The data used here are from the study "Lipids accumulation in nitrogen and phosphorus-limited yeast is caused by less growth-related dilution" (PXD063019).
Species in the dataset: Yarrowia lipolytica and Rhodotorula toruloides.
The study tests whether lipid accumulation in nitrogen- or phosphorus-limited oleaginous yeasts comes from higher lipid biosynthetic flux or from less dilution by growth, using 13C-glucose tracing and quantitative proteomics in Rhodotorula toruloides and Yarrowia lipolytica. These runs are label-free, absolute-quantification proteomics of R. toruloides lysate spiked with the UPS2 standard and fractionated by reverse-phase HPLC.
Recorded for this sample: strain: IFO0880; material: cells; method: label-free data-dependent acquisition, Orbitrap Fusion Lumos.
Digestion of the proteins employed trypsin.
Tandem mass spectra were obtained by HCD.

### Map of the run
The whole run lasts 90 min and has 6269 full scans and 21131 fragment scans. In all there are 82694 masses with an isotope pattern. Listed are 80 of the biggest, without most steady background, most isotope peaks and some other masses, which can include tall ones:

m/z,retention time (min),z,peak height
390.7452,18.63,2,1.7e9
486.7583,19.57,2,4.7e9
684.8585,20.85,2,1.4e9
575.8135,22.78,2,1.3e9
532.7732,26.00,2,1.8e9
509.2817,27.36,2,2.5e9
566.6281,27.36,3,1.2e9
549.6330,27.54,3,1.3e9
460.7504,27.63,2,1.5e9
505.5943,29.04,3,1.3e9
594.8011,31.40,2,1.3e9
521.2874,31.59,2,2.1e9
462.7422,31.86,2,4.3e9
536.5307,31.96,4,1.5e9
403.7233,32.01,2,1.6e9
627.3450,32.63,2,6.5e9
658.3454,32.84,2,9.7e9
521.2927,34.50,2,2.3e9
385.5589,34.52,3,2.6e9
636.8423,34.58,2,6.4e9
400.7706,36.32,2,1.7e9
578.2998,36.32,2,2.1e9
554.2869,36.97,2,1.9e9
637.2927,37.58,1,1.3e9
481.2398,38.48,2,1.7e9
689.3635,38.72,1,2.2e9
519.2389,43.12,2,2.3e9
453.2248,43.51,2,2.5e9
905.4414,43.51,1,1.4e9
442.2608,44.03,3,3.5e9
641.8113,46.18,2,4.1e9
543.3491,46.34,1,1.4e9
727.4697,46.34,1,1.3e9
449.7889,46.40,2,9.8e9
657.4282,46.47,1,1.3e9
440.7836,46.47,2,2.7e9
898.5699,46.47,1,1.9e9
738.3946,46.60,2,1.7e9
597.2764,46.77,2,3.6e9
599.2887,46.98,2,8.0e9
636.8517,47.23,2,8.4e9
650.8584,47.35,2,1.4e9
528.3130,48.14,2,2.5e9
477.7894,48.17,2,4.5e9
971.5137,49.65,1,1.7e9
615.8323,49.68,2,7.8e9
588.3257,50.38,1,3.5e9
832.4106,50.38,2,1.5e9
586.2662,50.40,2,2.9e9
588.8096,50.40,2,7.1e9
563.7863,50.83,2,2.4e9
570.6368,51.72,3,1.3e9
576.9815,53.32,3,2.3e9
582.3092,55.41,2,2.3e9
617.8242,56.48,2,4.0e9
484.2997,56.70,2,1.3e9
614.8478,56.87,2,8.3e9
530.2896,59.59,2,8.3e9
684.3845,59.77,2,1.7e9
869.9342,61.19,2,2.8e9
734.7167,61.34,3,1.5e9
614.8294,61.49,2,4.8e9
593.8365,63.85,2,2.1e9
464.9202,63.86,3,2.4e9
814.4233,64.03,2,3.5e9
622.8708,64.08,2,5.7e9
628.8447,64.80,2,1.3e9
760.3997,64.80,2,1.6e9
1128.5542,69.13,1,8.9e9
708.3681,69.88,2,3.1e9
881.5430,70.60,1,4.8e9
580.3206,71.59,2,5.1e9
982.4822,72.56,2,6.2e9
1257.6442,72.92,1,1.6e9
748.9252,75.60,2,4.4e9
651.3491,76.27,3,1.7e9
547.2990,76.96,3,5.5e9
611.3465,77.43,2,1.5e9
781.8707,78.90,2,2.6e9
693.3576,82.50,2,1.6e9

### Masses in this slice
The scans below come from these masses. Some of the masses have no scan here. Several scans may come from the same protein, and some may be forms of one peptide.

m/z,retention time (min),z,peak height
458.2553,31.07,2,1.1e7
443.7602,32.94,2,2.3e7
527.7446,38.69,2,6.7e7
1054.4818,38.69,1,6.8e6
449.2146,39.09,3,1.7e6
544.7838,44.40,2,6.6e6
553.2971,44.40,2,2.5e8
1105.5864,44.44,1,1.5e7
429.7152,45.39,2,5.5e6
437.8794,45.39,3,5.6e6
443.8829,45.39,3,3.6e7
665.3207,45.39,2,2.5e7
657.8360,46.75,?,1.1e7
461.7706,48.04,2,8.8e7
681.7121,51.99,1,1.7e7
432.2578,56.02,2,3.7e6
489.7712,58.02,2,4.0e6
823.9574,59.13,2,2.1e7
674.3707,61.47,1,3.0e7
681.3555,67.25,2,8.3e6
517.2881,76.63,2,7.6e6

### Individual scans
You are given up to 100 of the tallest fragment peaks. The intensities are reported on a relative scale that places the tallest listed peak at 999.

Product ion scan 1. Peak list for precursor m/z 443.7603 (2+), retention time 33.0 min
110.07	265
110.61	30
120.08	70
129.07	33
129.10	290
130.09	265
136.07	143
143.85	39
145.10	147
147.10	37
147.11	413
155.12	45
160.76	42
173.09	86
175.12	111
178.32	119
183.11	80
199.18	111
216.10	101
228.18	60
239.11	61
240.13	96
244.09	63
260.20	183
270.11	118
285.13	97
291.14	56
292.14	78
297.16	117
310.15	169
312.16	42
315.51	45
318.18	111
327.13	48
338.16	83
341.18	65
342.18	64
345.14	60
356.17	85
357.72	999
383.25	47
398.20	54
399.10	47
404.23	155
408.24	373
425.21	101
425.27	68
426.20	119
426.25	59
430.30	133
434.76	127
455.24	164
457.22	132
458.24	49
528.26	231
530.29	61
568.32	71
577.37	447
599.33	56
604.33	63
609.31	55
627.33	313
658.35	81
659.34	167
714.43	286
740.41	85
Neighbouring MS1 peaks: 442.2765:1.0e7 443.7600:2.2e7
Top candidate: ATHFAVLK (confidence 99%)
From: acetylglutamate kinase (FGENESH: predicted gene_10.67, A0A0K3CIA0)
What each peak is: {"immonium H": 110.07, "immonium F": 120.08, "y1-H2O": 129.10, "y1-NH3": 130.09, "a2": 145.10, "y1": 147.11, "b2": 173.09, "internal TH": 239.11, "y2": 260.20, "internal HF": 285.13, "b3-H2O": 292.14, "b3": 310.15, "internal FAV": 318.18, "internal HFA": 356.17, "y6^2": 357.72, "y7^2": 408.24, "y4": 430.30, "p-H2O^2": 434.76, "internal HFAV": 455.24, "b4": 457.22, "b5": 528.26, "y5": 577.37, "a6": 599.33, "b6-H2O": 609.31, "b6": 627.33, "y6": 714.43, "b7": 740.41}

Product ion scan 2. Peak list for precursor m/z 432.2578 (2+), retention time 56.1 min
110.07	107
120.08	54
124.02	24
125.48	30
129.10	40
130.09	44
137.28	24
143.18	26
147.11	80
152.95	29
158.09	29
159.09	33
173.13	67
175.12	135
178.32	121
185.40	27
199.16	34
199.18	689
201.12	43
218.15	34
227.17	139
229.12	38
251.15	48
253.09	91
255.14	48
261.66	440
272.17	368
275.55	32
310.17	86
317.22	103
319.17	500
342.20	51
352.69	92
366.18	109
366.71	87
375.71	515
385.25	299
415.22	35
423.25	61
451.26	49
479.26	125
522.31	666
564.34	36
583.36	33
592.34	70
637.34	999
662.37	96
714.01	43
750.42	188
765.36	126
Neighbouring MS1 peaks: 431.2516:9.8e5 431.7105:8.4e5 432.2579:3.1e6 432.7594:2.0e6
Top candidate: LLDHLPR (confidence 99%)
From: acetylglutamate kinase (FGENESH: predicted gene_10.67, A0A0K3CIA0)
What each peak is: {"immonium H": 110.07, "y1-NH3": 158.09, "y1": 175.12, "a2": 199.18, "internal LD-CO": 201.12, "b2": 227.17, "internal LD": 229.12, "internal HL": 251.15, "internal DH": 253.09, "y2-NH3": 255.14, "y4^2": 261.66, "y2": 272.17, "y5-H2O^2": 310.17, "y5^2": 319.17, "b3": 342.20, "internal LDH": 366.18, "y6-H2O^2": 366.71, "y6^2": 375.71, "y3": 385.25, "p-H2O^2": 423.25, "a4": 451.26, "b4": 479.26, "y4": 522.31, "b5": 592.34, "y5": 637.34, "y6": 750.42}

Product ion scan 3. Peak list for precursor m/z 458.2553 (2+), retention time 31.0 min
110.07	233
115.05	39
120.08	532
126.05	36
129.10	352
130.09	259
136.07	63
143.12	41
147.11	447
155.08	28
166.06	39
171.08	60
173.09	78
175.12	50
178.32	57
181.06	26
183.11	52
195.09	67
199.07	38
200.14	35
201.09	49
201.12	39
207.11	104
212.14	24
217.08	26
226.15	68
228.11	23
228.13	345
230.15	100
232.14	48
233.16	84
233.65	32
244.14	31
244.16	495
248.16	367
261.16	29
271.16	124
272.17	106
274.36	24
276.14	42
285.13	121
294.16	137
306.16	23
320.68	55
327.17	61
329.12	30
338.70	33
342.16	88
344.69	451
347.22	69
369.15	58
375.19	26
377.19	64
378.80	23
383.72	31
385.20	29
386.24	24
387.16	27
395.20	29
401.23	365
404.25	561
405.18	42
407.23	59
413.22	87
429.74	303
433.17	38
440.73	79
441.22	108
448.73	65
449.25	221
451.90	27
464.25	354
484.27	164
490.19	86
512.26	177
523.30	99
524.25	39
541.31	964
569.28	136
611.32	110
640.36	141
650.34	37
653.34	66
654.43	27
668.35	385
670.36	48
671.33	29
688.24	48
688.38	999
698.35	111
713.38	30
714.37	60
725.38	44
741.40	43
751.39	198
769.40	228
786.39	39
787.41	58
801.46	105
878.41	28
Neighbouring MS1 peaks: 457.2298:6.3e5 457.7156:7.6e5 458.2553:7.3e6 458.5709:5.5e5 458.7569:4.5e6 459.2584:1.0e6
Top candidate: GGLFHGVTK (confidence 99%)
From: acetylglutamate kinase (FGENESH: predicted gene_10.67, A0A0K3CIA0)
What each peak is: {"immonium H": 110.07, "b2": 115.05, "immonium F": 120.08, "y1-H2O": 129.10, "y1-NH3": 130.09, "y1": 147.11, "internal VT-H2O": 183.11, "internal HG": 195.09, "a3": 200.14, "internal VT": 201.12, "b3": 228.13, "y2-H2O": 230.15, "internal LF-CO": 233.16, "y2": 248.16, "internal LF": 261.16, "y5^2": 271.16, "internal FH": 285.13, "internal HGV": 294.16, "internal FHG": 342.16, "y6^2": 344.69, "b8^2": 385.20, "y4-H2O": 386.24, "internal HGVT": 395.20, "y7^2": 401.23, "y4": 404.25, "y8^2": 429.74, "internal FHGV": 441.22, "p-H2O^2": 449.25, "a5": 484.27, "b5": 512.26, "y5-H2O": 523.30, "y5": 541.31, "b6": 569.28, "a7": 640.36, "b7-H2O": 650.34, "b7": 668.35, "y6-H2O": 670.36, "y6": 688.38, "a8": 741.40, "b8-H2O": 751.39, "b8": 769.40, "y7": 801.46}

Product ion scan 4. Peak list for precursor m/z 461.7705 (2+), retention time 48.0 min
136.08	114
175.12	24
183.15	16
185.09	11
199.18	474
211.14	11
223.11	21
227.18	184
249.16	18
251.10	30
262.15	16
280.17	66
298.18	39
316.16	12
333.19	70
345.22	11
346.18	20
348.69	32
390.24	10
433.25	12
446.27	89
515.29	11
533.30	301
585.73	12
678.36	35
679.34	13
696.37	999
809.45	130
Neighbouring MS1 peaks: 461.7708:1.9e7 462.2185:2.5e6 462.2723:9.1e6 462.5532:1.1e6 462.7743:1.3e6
Top candidate: LLYSLASR (confidence 99%)
From: acetylglutamate kinase (FGENESH: predicted gene_10.67, A0A0K3CIA0)
What each peak is: {"immonium Y": 136.08, "y1": 175.12, "a2": 199.18, "internal YS-CO": 223.11, "b2": 227.18, "internal YS": 251.10, "y2": 262.15, "y3-NH3": 316.16, "y3": 333.19, "y6^2": 348.69, "b3": 390.24, "y4": 446.27, "y5-H2O": 515.29, "y5": 533.30, "y6-H2O": 678.36, "y6-NH3": 679.34, "y6": 696.37, "y7": 809.45}

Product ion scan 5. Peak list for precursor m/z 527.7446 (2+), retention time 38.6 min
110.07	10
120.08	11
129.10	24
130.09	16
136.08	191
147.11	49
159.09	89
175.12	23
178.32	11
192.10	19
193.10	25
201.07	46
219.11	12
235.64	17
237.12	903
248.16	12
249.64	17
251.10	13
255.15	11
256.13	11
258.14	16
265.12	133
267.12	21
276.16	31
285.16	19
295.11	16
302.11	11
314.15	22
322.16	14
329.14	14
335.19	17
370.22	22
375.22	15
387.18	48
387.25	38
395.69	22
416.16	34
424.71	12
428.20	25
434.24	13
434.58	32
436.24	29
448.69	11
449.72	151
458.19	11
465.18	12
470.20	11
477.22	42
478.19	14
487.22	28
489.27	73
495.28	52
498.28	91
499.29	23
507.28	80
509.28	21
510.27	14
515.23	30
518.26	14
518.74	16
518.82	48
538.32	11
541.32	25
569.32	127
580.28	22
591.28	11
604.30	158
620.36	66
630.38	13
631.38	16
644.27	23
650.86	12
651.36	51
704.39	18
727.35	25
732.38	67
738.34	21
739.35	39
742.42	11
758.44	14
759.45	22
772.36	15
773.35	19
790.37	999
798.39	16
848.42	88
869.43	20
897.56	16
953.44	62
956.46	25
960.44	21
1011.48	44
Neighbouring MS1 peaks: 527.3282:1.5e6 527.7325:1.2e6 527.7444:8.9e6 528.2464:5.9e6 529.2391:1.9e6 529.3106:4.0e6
Top candidate: TYWDNVEK (confidence 99%)
From: tRNA-dihydrouridine(47) synthase [NAD(P)(+)] (FGENESH: predicted gene_15.92, A0A0K3CR54)
What each peak is: {"y1-H2O": 129.10, "y1-NH3": 130.09, "immonium Y": 136.08, "y1": 147.11, "immonium W": 159.09, "a2": 237.12, "y2-H2O": 258.14, "b2": 265.12, "y2": 276.16, "internal WD": 302.11, "internal DNV": 329.14, "y3": 375.22, "y6-NH3^2": 387.18, "y6^2": 395.69, "internal WDN": 416.16, "internal DNVE": 458.19, "y7^2": 477.22, "y4": 489.27, "internal WDNV": 515.23, "p-H2O^2": 518.74, "y5": 604.30, "y6-H2O": 772.36, "y6-NH3": 773.35, "y6": 790.37, "y7": 953.44}

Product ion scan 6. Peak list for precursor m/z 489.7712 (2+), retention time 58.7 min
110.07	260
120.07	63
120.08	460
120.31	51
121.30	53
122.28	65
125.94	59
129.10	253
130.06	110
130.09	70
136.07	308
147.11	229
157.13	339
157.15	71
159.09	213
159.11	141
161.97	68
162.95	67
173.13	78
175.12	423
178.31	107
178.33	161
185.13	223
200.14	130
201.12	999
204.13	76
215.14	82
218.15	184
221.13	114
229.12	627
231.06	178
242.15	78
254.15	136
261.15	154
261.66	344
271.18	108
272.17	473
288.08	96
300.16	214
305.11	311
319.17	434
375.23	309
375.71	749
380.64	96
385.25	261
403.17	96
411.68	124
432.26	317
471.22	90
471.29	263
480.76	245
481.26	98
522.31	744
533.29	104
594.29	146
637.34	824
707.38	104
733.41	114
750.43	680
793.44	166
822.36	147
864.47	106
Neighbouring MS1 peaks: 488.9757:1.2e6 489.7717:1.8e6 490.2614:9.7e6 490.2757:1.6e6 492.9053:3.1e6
Relative to scan 2, the neutral mass is about 115.03 Da heavier. Recurring here: that scan's y2, y3, y4, y4^2, y5, y5^2, y6 and y6^2. Moved by the same mass: that scan's b4 to 594.29 (b5 here), b5 to 707.38 (b6 here).
Top candidate: DLLDHLPR (confidence 99%)
From: acetylglutamate kinase (FGENESH: predicted gene_10.67, A0A0K3CIA0)
What each peak is: {"immonium H": 110.07, "y1": 175.12, "a2": 201.12, "b2": 229.12, "y4^2": 261.66, "y2": 272.17, "y5^2": 319.17, "y6^2": 375.71, "y3": 385.25, "y7^2": 432.26, "p-H2O^2": 480.76, "p-NH3^2": 481.26, "y4": 522.31, "b5": 594.29, "y5": 637.34, "b6": 707.38, "y6": 750.43}

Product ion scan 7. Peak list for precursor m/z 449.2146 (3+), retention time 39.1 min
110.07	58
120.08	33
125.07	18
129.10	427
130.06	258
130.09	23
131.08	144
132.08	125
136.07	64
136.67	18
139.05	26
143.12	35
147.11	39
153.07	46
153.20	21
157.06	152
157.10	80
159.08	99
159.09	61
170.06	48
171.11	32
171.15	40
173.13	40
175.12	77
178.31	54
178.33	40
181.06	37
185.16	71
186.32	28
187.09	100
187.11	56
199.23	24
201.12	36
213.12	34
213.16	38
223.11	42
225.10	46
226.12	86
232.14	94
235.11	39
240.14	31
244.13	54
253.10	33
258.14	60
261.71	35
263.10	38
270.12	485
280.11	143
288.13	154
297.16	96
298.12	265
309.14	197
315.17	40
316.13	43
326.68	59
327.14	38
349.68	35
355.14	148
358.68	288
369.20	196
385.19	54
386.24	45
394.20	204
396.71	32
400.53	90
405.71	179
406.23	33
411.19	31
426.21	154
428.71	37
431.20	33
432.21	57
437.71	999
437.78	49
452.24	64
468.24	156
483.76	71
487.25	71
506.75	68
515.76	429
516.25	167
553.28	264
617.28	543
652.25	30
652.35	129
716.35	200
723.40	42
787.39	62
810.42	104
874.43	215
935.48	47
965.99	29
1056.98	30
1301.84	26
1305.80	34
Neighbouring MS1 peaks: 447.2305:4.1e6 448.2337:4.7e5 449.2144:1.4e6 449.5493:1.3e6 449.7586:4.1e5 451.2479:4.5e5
Top candidate: EWGVSAVTM[+15.9949]HGR (confidence 99%)
From: tRNA-dihydrouridine(47) synthase [NAD(P)(+)] (FGENESH: predicted gene_15.92, A0A0K3CR54)
What each peak is: {"immonium H": 110.07, "internal GV-CO": 129.10, "internal SA-CO": 131.08, "internal AV-CO": 143.12, "internal GV": 157.10, "internal SA": 159.08, "immonium W": 159.09, "internal AV": 171.11, "internal VT-CO": 173.13, "y1": 175.12, "internal VT": 201.12, "internal GVS-H2O": 226.12, "y2": 232.14, "internal VSA-H2O": 240.14, "internal GVS": 244.13, "internal VSA": 258.14, "a2": 288.13, "b2-H2O": 298.12, "y5^2": 309.14, "internal GVSA": 315.17, "b2": 316.13, "y6-CH4SO^2": 326.68, "y6-H2O^2": 349.68, "b3-H2O": 355.14, "y6^2": 358.68, "y3": 369.20, "y7-H2O^2": 385.19, "y7^2": 394.20, "y8-CH4SO^2": 405.71, "y8-H2O^2": 428.71, "y8^2": 437.71, "y4-CH4SO": 452.24, "y10-CH4SO^2": 483.76, "y9^2": 487.25, "y10-H2O^2": 506.75, "y10^2": 515.76, "y5-CH4SO": 553.28, "y5": 617.28, "y6-CH4SO": 652.35, "y6": 716.35, "y7": 787.39, "y8-CH4SO": 810.42, "y8": 874.43}

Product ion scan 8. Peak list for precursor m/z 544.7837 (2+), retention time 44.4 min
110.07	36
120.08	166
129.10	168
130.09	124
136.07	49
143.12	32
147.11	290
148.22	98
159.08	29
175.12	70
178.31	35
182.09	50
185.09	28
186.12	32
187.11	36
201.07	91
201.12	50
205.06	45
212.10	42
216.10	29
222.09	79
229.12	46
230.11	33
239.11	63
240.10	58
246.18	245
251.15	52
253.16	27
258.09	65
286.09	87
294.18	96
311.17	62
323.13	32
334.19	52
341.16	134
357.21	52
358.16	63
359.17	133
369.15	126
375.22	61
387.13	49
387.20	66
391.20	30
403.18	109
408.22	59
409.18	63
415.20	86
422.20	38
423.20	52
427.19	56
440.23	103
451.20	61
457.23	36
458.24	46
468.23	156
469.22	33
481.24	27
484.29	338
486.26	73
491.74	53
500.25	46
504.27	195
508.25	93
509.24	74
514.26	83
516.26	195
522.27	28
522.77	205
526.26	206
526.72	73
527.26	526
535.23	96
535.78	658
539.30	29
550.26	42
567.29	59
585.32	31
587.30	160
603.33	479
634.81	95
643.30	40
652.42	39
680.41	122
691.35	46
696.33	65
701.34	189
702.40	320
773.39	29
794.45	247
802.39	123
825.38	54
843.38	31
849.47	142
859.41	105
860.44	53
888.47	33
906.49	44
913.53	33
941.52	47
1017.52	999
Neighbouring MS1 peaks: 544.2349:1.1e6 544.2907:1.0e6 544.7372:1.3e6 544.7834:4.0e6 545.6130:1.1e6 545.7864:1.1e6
Top candidate: AQ[-17.0265]GFVVEEVK (confidence 70%)
From: BY PROTMAP: gi|472588379|gb|EMS25851.1| D-3-phosphoglycerate dehydrogenase [Rhodosporidium toruloides NP11] gi|647396169|emb|CDR38192.1| RHTO0S03e05512g1_1 [Rhodosporidium toruloides] (FGENESH: predicted gene_1.640, A0A0K3C567), if the peptide is right
What each peak is: {"immonium F": 120.08, "y1-H2O": 129.10, "y1-NH3": 130.09, "y1": 147.11, "internal VE-CO": 201.12, "a3": 212.10, "b3-H2O": 222.09, "internal VE": 229.12, "b3": 240.10, "y2": 246.18, "y3-H2O": 357.21, "internal VEE": 358.16, "b4-H2O": 369.15, "y3": 375.22, "internal Q[-17.0265]GFV": 415.20, "internal VVEE": 457.23, "b5-H2O": 468.23, "y4-H2O": 486.26, "y4": 504.27, "p-H2O^2": 535.78, "b6-H2O": 567.29, "y5-H2O": 585.32, "y5": 603.33, "b7-H2O": 696.33, "y6": 702.40, "b8-H2O": 825.38, "b8": 843.38, "y7": 849.47, "y8-H2O": 888.47, "y8": 906.49, "y9": 1017.52}

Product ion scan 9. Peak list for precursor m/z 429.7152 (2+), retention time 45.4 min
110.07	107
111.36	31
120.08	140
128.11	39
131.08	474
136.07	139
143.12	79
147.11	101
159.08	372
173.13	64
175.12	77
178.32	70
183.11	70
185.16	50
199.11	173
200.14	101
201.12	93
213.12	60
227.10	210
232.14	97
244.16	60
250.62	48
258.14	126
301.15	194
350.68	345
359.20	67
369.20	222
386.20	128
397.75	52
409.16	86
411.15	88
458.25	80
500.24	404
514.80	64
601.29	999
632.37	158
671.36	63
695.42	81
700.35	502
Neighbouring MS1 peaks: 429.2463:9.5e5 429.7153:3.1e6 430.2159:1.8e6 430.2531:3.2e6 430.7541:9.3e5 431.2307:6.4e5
Compared with scan 7, this peptide measures about 487.21 Da lighter. The peaks in common include that scan's y1, y2 and y3.
Top candidate: SAVTMHGR (confidence 99%)
From: tRNA-dihydrouridine(47) synthase [NAD(P)(+)] (FGENESH: predicted gene_15.92, A0A0K3CR54)
What each peak is: {"immonium H": 110.07, "a2": 131.08, "b2": 159.08, "internal VT-CO": 173.13, "y1": 175.12, "internal VT-H2O": 183.11, "internal VT": 201.12, "y2": 232.14, "y4^2": 250.62, "b3": 258.14, "y5^2": 301.15, "y6^2": 350.68, "b4": 359.20, "y3": 369.20, "y7^2": 386.20, "y4": 500.24, "y5": 601.29, "y6": 700.35}

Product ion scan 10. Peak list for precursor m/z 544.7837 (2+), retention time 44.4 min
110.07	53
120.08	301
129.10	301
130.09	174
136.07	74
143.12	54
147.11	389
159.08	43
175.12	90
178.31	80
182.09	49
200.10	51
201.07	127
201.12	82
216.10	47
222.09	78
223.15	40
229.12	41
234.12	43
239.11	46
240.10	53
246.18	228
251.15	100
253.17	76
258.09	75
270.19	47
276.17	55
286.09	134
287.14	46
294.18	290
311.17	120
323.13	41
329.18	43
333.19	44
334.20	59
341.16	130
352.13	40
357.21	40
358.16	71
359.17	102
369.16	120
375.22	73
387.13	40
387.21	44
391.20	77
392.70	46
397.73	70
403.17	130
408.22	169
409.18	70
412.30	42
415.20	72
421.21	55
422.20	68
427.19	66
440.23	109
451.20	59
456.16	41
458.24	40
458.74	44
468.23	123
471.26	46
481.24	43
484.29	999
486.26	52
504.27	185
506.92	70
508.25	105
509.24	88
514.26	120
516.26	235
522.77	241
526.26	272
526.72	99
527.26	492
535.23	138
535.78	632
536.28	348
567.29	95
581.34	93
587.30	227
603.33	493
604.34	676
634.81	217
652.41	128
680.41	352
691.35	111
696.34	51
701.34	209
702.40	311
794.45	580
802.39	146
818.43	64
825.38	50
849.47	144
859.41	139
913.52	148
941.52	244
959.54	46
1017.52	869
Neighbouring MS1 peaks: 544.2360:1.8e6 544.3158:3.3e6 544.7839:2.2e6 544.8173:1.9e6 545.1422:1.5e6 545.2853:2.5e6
Top candidate: AQ[-17.0265]GFVVEEVK (confidence 45%)
From: BY PROTMAP: gi|472588379|gb|EMS25851.1| D-3-phosphoglycerate dehydrogenase [Rhodosporidium toruloides NP11] gi|647396169|emb|CDR38192.1| RHTO0S03e05512g1_1 [Rhodosporidium toruloides] (FGENESH: predicted gene_1.640, A0A0K3C567), if the peptide is right
What each peak is: {"immonium F": 120.08, "y1-H2O": 129.10, "y1-NH3": 130.09, "y1": 147.11, "b3-H2O": 222.09, "b3": 240.10, "y2": 246.18, "y3-H2O": 357.21, "b4-H2O": 369.16, "y3": 375.22, "internal Q[-17.0265]GFV": 415.20, "b5-H2O": 468.23, "y4-H2O": 486.26, "y4": 504.27, "p-H2O^2": 535.78, "b6-H2O": 567.29, "y5": 603.33, "b7-H2O": 696.34, "y6": 702.40, "b8-H2O": 825.38, "y7": 849.47, "y9": 1017.52}

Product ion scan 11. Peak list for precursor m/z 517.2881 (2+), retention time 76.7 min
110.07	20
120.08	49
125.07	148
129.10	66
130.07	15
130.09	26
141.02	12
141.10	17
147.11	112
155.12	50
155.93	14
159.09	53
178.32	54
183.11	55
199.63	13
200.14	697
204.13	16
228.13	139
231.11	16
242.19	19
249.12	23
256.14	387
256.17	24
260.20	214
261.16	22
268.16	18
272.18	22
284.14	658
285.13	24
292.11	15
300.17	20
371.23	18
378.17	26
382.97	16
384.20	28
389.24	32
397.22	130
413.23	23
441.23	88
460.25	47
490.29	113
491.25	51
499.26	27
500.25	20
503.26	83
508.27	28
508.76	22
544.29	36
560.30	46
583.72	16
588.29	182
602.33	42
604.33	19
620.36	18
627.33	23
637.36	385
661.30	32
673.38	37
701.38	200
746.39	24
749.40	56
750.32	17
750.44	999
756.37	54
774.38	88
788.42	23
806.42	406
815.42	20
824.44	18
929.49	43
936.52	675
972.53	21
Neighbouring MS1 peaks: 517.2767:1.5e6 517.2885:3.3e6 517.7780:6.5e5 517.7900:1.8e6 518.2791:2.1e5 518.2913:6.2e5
Top candidate: PWIFTELK (confidence 99%)
From: tRNA-dihydrouridine(47) synthase [NAD(P)(+)] (FGENESH: predicted gene_15.92, A0A0K3CR54)
What each peak is: {"immonium F": 120.08, "y1-H2O": 129.10, "y1-NH3": 130.09, "y1": 147.11, "immonium W": 159.09, "internal FT-H2O": 231.11, "y2-H2O": 242.19, "internal FT": 249.12, "a2": 256.14, "y2": 260.20, "internal IF": 261.16, "b2": 284.14, "y3-H2O": 371.23, "internal FTE": 378.17, "y3": 389.24, "b3": 397.22, "y7-NH3^2": 460.25, "y4": 490.29, "internal IFTE": 491.25, "b4": 544.29, "b5-H2O": 627.33, "y5": 637.36, "a6": 746.39, "y6": 750.44, "b6-H2O": 756.37, "b6": 774.38, "y7": 936.52}

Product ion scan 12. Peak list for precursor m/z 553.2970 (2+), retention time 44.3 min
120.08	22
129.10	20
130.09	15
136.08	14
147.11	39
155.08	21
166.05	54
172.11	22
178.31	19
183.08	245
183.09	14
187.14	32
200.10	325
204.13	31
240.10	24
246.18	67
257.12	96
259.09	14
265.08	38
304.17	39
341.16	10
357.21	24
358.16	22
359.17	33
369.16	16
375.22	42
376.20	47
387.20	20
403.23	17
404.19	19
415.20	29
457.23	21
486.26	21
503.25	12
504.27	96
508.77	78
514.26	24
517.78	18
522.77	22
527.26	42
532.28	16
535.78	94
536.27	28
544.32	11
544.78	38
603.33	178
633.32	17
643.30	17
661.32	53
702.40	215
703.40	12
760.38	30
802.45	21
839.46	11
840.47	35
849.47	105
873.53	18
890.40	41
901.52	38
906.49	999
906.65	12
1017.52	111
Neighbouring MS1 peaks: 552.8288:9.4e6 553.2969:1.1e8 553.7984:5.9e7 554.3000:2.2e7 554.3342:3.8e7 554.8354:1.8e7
Top candidate: AQGFVVEEVK (confidence 99%)
From: BY PROTMAP: gi|472588379|gb|EMS25851.1| D-3-phosphoglycerate dehydrogenase [Rhodosporidium toruloides NP11] gi|647396169|emb|CDR38192.1| RHTO0S03e05512g1_1 [Rhodosporidium toruloides] (FGENESH: predicted gene_1.640, A0A0K3C567)
What each peak is: {"immonium F": 120.08, "y1-H2O": 129.10, "y1-NH3": 130.09, "y1": 147.11, "a2": 172.11, "b2-NH3": 183.08, "b2": 200.10, "b3-NH3": 240.10, "y2": 246.18, "b3": 257.12, "internal EE": 259.09, "internal GFV": 304.17, "y3-H2O": 357.21, "internal VEE": 358.16, "y3": 375.22, "a4": 376.20, "internal GFVV": 403.23, "b4": 404.19, "internal VVEE": 457.23, "y4-H2O": 486.26, "y4": 504.27, "y9-H2O^2": 508.77, "y9^2": 517.78, "p-NH3^2": 544.78, "y5": 603.33, "y6": 702.40, "y7": 849.47, "y8": 906.49, "y9-NH3": 1017.52}

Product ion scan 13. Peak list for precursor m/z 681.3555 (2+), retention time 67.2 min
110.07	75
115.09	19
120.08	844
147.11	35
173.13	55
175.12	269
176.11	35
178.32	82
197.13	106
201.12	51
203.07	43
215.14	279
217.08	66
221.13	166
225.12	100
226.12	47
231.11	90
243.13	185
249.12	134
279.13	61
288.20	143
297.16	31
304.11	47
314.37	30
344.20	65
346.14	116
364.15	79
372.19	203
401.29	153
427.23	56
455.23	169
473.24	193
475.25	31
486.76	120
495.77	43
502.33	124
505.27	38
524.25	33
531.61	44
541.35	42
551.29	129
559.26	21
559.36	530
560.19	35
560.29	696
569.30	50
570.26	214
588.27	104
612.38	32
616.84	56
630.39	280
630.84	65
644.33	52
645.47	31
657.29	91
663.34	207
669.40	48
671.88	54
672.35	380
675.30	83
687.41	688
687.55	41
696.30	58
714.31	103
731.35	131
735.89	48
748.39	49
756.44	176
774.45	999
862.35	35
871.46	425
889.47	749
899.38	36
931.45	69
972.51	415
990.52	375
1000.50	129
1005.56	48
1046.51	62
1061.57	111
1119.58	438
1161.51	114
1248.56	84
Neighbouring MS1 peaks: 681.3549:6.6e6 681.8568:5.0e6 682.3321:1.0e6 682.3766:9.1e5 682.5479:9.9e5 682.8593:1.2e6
Top candidate: not identified

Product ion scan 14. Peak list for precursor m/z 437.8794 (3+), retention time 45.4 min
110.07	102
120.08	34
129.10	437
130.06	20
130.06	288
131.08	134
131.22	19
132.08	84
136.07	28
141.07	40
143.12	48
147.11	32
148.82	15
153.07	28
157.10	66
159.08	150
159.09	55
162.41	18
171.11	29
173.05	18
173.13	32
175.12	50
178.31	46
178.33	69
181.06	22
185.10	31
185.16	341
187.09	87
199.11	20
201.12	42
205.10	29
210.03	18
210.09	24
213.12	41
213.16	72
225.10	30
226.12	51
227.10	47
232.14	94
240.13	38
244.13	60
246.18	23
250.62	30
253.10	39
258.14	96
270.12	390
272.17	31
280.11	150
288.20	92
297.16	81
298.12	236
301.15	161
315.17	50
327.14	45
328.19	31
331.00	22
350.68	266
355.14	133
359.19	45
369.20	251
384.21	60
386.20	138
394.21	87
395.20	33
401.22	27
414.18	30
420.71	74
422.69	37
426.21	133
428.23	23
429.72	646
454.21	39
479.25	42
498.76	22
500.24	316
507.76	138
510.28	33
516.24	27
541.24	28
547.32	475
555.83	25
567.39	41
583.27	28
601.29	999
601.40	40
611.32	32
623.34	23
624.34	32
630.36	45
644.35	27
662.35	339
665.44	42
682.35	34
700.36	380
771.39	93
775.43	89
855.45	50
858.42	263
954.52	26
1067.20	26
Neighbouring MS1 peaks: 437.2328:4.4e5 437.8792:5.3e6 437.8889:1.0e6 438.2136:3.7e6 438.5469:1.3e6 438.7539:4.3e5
Against scan 7, the neutral mass is about 34.01 Da lighter. Recurring here: that scan's y1, y2 and y3.
Top candidate: [-18.0106]-EWGVSAVTMHGR (confidence 75%)
From: tRNA-dihydrouridine(47) synthase [NAD(P)(+)] (FGENESH: predicted gene_15.92, A0A0K3CR54), if the peptide is right
What each peak is: {"immonium H": 110.07, "internal GV-CO": 129.10, "internal SA-CO": 131.08, "internal SA-H2O": 141.07, "internal AV-CO": 143.12, "internal GV": 157.10, "internal SA": 159.08, "immonium W": 159.09, "internal AV": 171.11, "internal VT-CO": 173.13, "y1": 175.12, "y3^2": 185.10, "internal VT": 201.12, "internal GVS-H2O": 226.12, "y2": 232.14, "internal VSA-H2O": 240.13, "internal GVS": 244.13, "y4^2": 250.62, "internal VSA": 258.14, "a2": 270.12, "b2-H2O": 280.11, "b2": 298.12, "y5^2": 301.15, "internal GVSA": 315.17, "a3": 327.14, "y6^2": 350.68, "b3": 355.14, "internal SAVT": 359.19, "y3": 369.20, "y7^2": 386.20, "y8-H2O^2": 420.71, "a4": 426.21, "y8^2": 429.72, "b4": 454.21, "y9^2": 479.25, "y10-H2O^2": 498.76, "y4": 500.24, "y10^2": 507.76, "b5": 541.24, "y5-H2O": 583.27, "y5": 601.29, "y6-H2O": 682.35, "y6": 700.36, "y7": 771.39, "y8": 858.42}

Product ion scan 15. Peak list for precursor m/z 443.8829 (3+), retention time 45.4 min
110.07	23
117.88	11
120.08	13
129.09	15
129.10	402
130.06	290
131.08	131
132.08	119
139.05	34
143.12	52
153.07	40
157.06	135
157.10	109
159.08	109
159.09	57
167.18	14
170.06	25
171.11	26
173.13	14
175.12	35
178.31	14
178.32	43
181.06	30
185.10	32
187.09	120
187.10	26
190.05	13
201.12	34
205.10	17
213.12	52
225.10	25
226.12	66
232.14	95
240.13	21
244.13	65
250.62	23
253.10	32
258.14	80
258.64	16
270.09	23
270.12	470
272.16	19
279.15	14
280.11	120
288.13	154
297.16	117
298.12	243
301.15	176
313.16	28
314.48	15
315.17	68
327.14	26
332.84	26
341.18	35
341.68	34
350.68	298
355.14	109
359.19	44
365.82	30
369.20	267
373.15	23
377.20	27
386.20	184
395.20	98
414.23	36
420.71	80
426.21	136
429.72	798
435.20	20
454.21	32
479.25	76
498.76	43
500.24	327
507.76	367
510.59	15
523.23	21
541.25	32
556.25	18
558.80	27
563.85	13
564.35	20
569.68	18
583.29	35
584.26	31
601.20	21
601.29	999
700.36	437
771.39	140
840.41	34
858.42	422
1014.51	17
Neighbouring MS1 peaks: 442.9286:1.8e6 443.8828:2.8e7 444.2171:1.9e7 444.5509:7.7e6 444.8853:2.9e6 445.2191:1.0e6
Compared with scan 7, the neutral mass is about 16.00 Da lighter. Recurring here: scan 7's y1, y2 and y3. Shifted by that mass, divided by the ion's charge: scan 7's y5 to 601.29, y5^2 to 301.15, y6 to 700.36, y6^2 to 350.68, y7 to 771.39.
Top candidate: EWGVSAVTMHGR (confidence 99%)
From: tRNA-dihydrouridine(47) synthase [NAD(P)(+)] (FGENESH: predicted gene_15.92, A0A0K3CR54)
What each peak is: {"immonium H": 110.07, "internal GV-CO": 129.10, "internal SA-CO": 131.08, "internal AV-CO": 143.12, "internal GV": 157.10, "internal SA": 159.08, "immonium W": 159.09, "internal AV": 171.11, "internal VT-CO": 173.13, "y1": 175.12, "y3^2": 185.10, "internal VT": 201.12, "internal GVS-H2O": 226.12, "y2": 232.14, "internal VSA-H2O": 240.13, "internal GVS": 244.13, "y4^2": 250.62, "internal VSA": 258.14, "internal AVT": 272.16, "a2": 288.13, "b2-H2O": 298.12, "y5^2": 301.15, "internal GVSA": 315.17, "y6-H2O^2": 341.68, "y6^2": 350.68, "b3-H2O": 355.14, "internal SAVT": 359.19, "y3": 369.20, "b3": 373.15, "y7-H2O^2": 377.20, "y7^2": 386.20, "y8-H2O^2": 420.71, "y8^2": 429.72, "b4-H2O": 454.21, "y9^2": 479.25, "y10-H2O^2": 498.76, "y4": 500.24, "y10^2": 507.76, "b5-H2O": 541.25, "y5-NH3": 584.26, "y5": 601.29, "y6": 700.36, "y7": 771.39, "y8-H2O": 840.41, "y8": 858.42, "y10": 1014.51}

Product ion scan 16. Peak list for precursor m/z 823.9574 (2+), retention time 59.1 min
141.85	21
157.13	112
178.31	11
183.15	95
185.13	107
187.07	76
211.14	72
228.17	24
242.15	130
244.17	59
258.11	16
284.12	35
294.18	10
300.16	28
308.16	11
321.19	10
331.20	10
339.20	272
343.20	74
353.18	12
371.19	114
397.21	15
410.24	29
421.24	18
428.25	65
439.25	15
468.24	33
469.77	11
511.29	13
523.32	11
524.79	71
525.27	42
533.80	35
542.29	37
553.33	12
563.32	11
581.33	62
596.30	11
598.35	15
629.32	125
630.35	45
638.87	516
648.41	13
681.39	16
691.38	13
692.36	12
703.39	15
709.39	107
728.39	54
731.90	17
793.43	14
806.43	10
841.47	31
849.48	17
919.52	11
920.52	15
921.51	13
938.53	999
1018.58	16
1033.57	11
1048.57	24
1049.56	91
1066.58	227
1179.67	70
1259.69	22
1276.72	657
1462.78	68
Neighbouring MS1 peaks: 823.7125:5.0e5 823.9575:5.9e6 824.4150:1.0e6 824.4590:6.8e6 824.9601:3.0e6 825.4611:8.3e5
Top candidate: ALGEPIQPLVSNPSPK (confidence 99%)
From: BY PROTMAP: gi|472585976|gb|EMS23518.1| NADPH:quinone reductase Zn-dependent oxidoreductase [Rhodosporidium toruloides NP11] gi|647395625|emb|CDR37196.1| RHTO0S02e11848g1_1 [Rhodosporidium toruloides] (FGENESH: predicted gene_5.171, A0A0K3CDY3)
What each peak is: {"a2": 157.13, "internal PI-CO": 183.15, "b2": 185.13, "internal GE": 187.07, "internal PI": 211.14, "b3": 242.15, "y2": 244.17, "internal GEP": 284.12, "internal LGE": 300.16, "y3": 331.20, "internal PIQ": 339.20, "a4": 343.20, "b4-H2O": 353.18, "b4": 371.19, "internal LGEP": 397.21, "y4-H2O": 410.24, "y8^2": 421.24, "y4": 428.25, "b5": 468.24, "y9^2": 469.77, "internal PLVSN": 511.29, "y10-H2O^2": 524.79, "y5-NH3": 525.27, "y10^2": 533.80, "y5": 542.29, "a6": 553.33, "b6-H2O": 563.32, "b6": 581.33, "y6": 629.32, "y12-NH3^2": 630.35, "y12^2": 638.87, "internal PIQPLV": 648.41, "a7": 681.39, "b7-H2O": 691.38, "b7-NH3": 692.36, "y13^2": 703.39, "b7": 709.39, "y7": 728.39, "y14^2": 731.90, "b8": 806.43, "y8": 841.47, "b9": 919.52, "y9-H2O": 920.52, "y9-NH3": 921.51, "y9": 938.53, "b10": 1018.58, "y10-H2O": 1048.57, "y10-NH3": 1049.56, "y10": 1066.58, "y11": 1179.67, "y12-NH3": 1259.69, "y12": 1276.72, "y14": 1462.78}

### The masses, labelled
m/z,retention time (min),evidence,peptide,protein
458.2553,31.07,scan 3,GGLFHGVTK,acetylglutamate kinase (A0A0K3CIA0)
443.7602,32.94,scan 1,ATHFAVLK,acetylglutamate kinase (A0A0K3CIA0)
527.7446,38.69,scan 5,TYWDNVEK,tRNA-dihydrouridine(47) synthase [NAD(P)(+)] (A0A0K3CR54)
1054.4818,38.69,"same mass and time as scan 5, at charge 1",TYWDNVEK,tRNA-dihydrouridine(47) synthase [NAD(P)(+)] (A0A0K3CR54)
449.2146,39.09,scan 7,EWGVSAVTM[+15.9949]HGR,tRNA-dihydrouridine(47) synthase [NAD(P)(+)] (A0A0K3CR54)
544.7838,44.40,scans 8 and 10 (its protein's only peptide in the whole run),AQ[-17.0265]GFVVEEVK (uncertain),"BY PROTMAP: gi|472588379|gb|EMS25851.1| D-3-phosphoglycerate dehydrogenase [Rhodosporidium toruloides NP11] gi|647396169|emb|CDR38192.1| RHTO0S03e05512g1_1 [Rhodosporidium toruloides] (A0A0K3C567), if the peptide is right (rests on one peptide)"
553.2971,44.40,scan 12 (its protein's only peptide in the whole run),AQGFVVEEVK,BY PROTMAP: gi|472588379|gb|EMS25851.1| D-3-phosphoglycerate dehydrogenase [Rhodosporidium toruloides NP11] gi|647396169|emb|CDR38192.1| RHTO0S03e05512g1_1 [Rhodosporidium toruloides] (A0A0K3C567) (rests on one peptide)
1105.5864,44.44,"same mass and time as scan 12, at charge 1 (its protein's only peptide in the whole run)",AQGFVVEEVK,BY PROTMAP: gi|472588379|gb|EMS25851.1| D-3-phosphoglycerate dehydrogenase [Rhodosporidium toruloides NP11] gi|647396169|emb|CDR38192.1| RHTO0S03e05512g1_1 [Rhodosporidium toruloides] (A0A0K3C567) (rests on one peptide)
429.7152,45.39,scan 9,SAVTMHGR,tRNA-dihydrouridine(47) synthase [NAD(P)(+)] (A0A0K3CR54)
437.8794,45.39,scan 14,[-18.0106]-EWGVSAVTMHGR (uncertain),"tRNA-dihydrouridine(47) synthase [NAD(P)(+)] (A0A0K3CR54), if the peptide is right"
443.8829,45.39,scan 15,EWGVSAVTMHGR,tRNA-dihydrouridine(47) synthase [NAD(P)(+)] (A0A0K3CR54)
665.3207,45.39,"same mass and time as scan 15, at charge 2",EWGVSAVTMHGR,tRNA-dihydrouridine(47) synthase [NAD(P)(+)] (A0A0K3CR54)
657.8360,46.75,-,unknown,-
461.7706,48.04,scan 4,LLYSLASR,acetylglutamate kinase (A0A0K3CIA0)
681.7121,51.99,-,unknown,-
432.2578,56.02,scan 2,LLDHLPR,acetylglutamate kinase (A0A0K3CIA0)
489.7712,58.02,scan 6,DLLDHLPR,acetylglutamate kinase (A0A0K3CIA0)
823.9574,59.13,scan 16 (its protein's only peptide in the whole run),ALGEPIQPLVSNPSPK,BY PROTMAP: gi|472585976|gb|EMS23518.1| NADPH:quinone reductase Zn-dependent oxidoreductase [Rhodosporidium toruloides NP11] gi|647395625|emb|CDR37196.1| RHTO0S02e11848g1_1 [Rhodosporidium toruloides] (A0A0K3CDY3) (rests on one peptide)
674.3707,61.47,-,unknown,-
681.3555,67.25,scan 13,unknown,-
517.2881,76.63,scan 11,PWIFTELK,tRNA-dihydrouridine(47) synthase [NAD(P)(+)] (A0A0K3CR54)

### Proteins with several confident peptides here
- Scans 1, 2, 3, 4 and 6: 5 peptides of acetylglutamate kinase (FGENESH: predicted gene_10.67, A0A0K3CIA0). These scans cover residues 83-90, 103-110, 280-288 and 322-329 of its 909 residues.
- Scans 5, 7, 9, 11 and 15: 4 peptides of tRNA-dihydrouridine(47) synthase [NAD(P)(+)] (FGENESH: predicted gene_15.92, A0A0K3CR54). These scans cover residues 609-620, 667-674 and 690-697 of its 819 residues. Scan 14 may belong here too.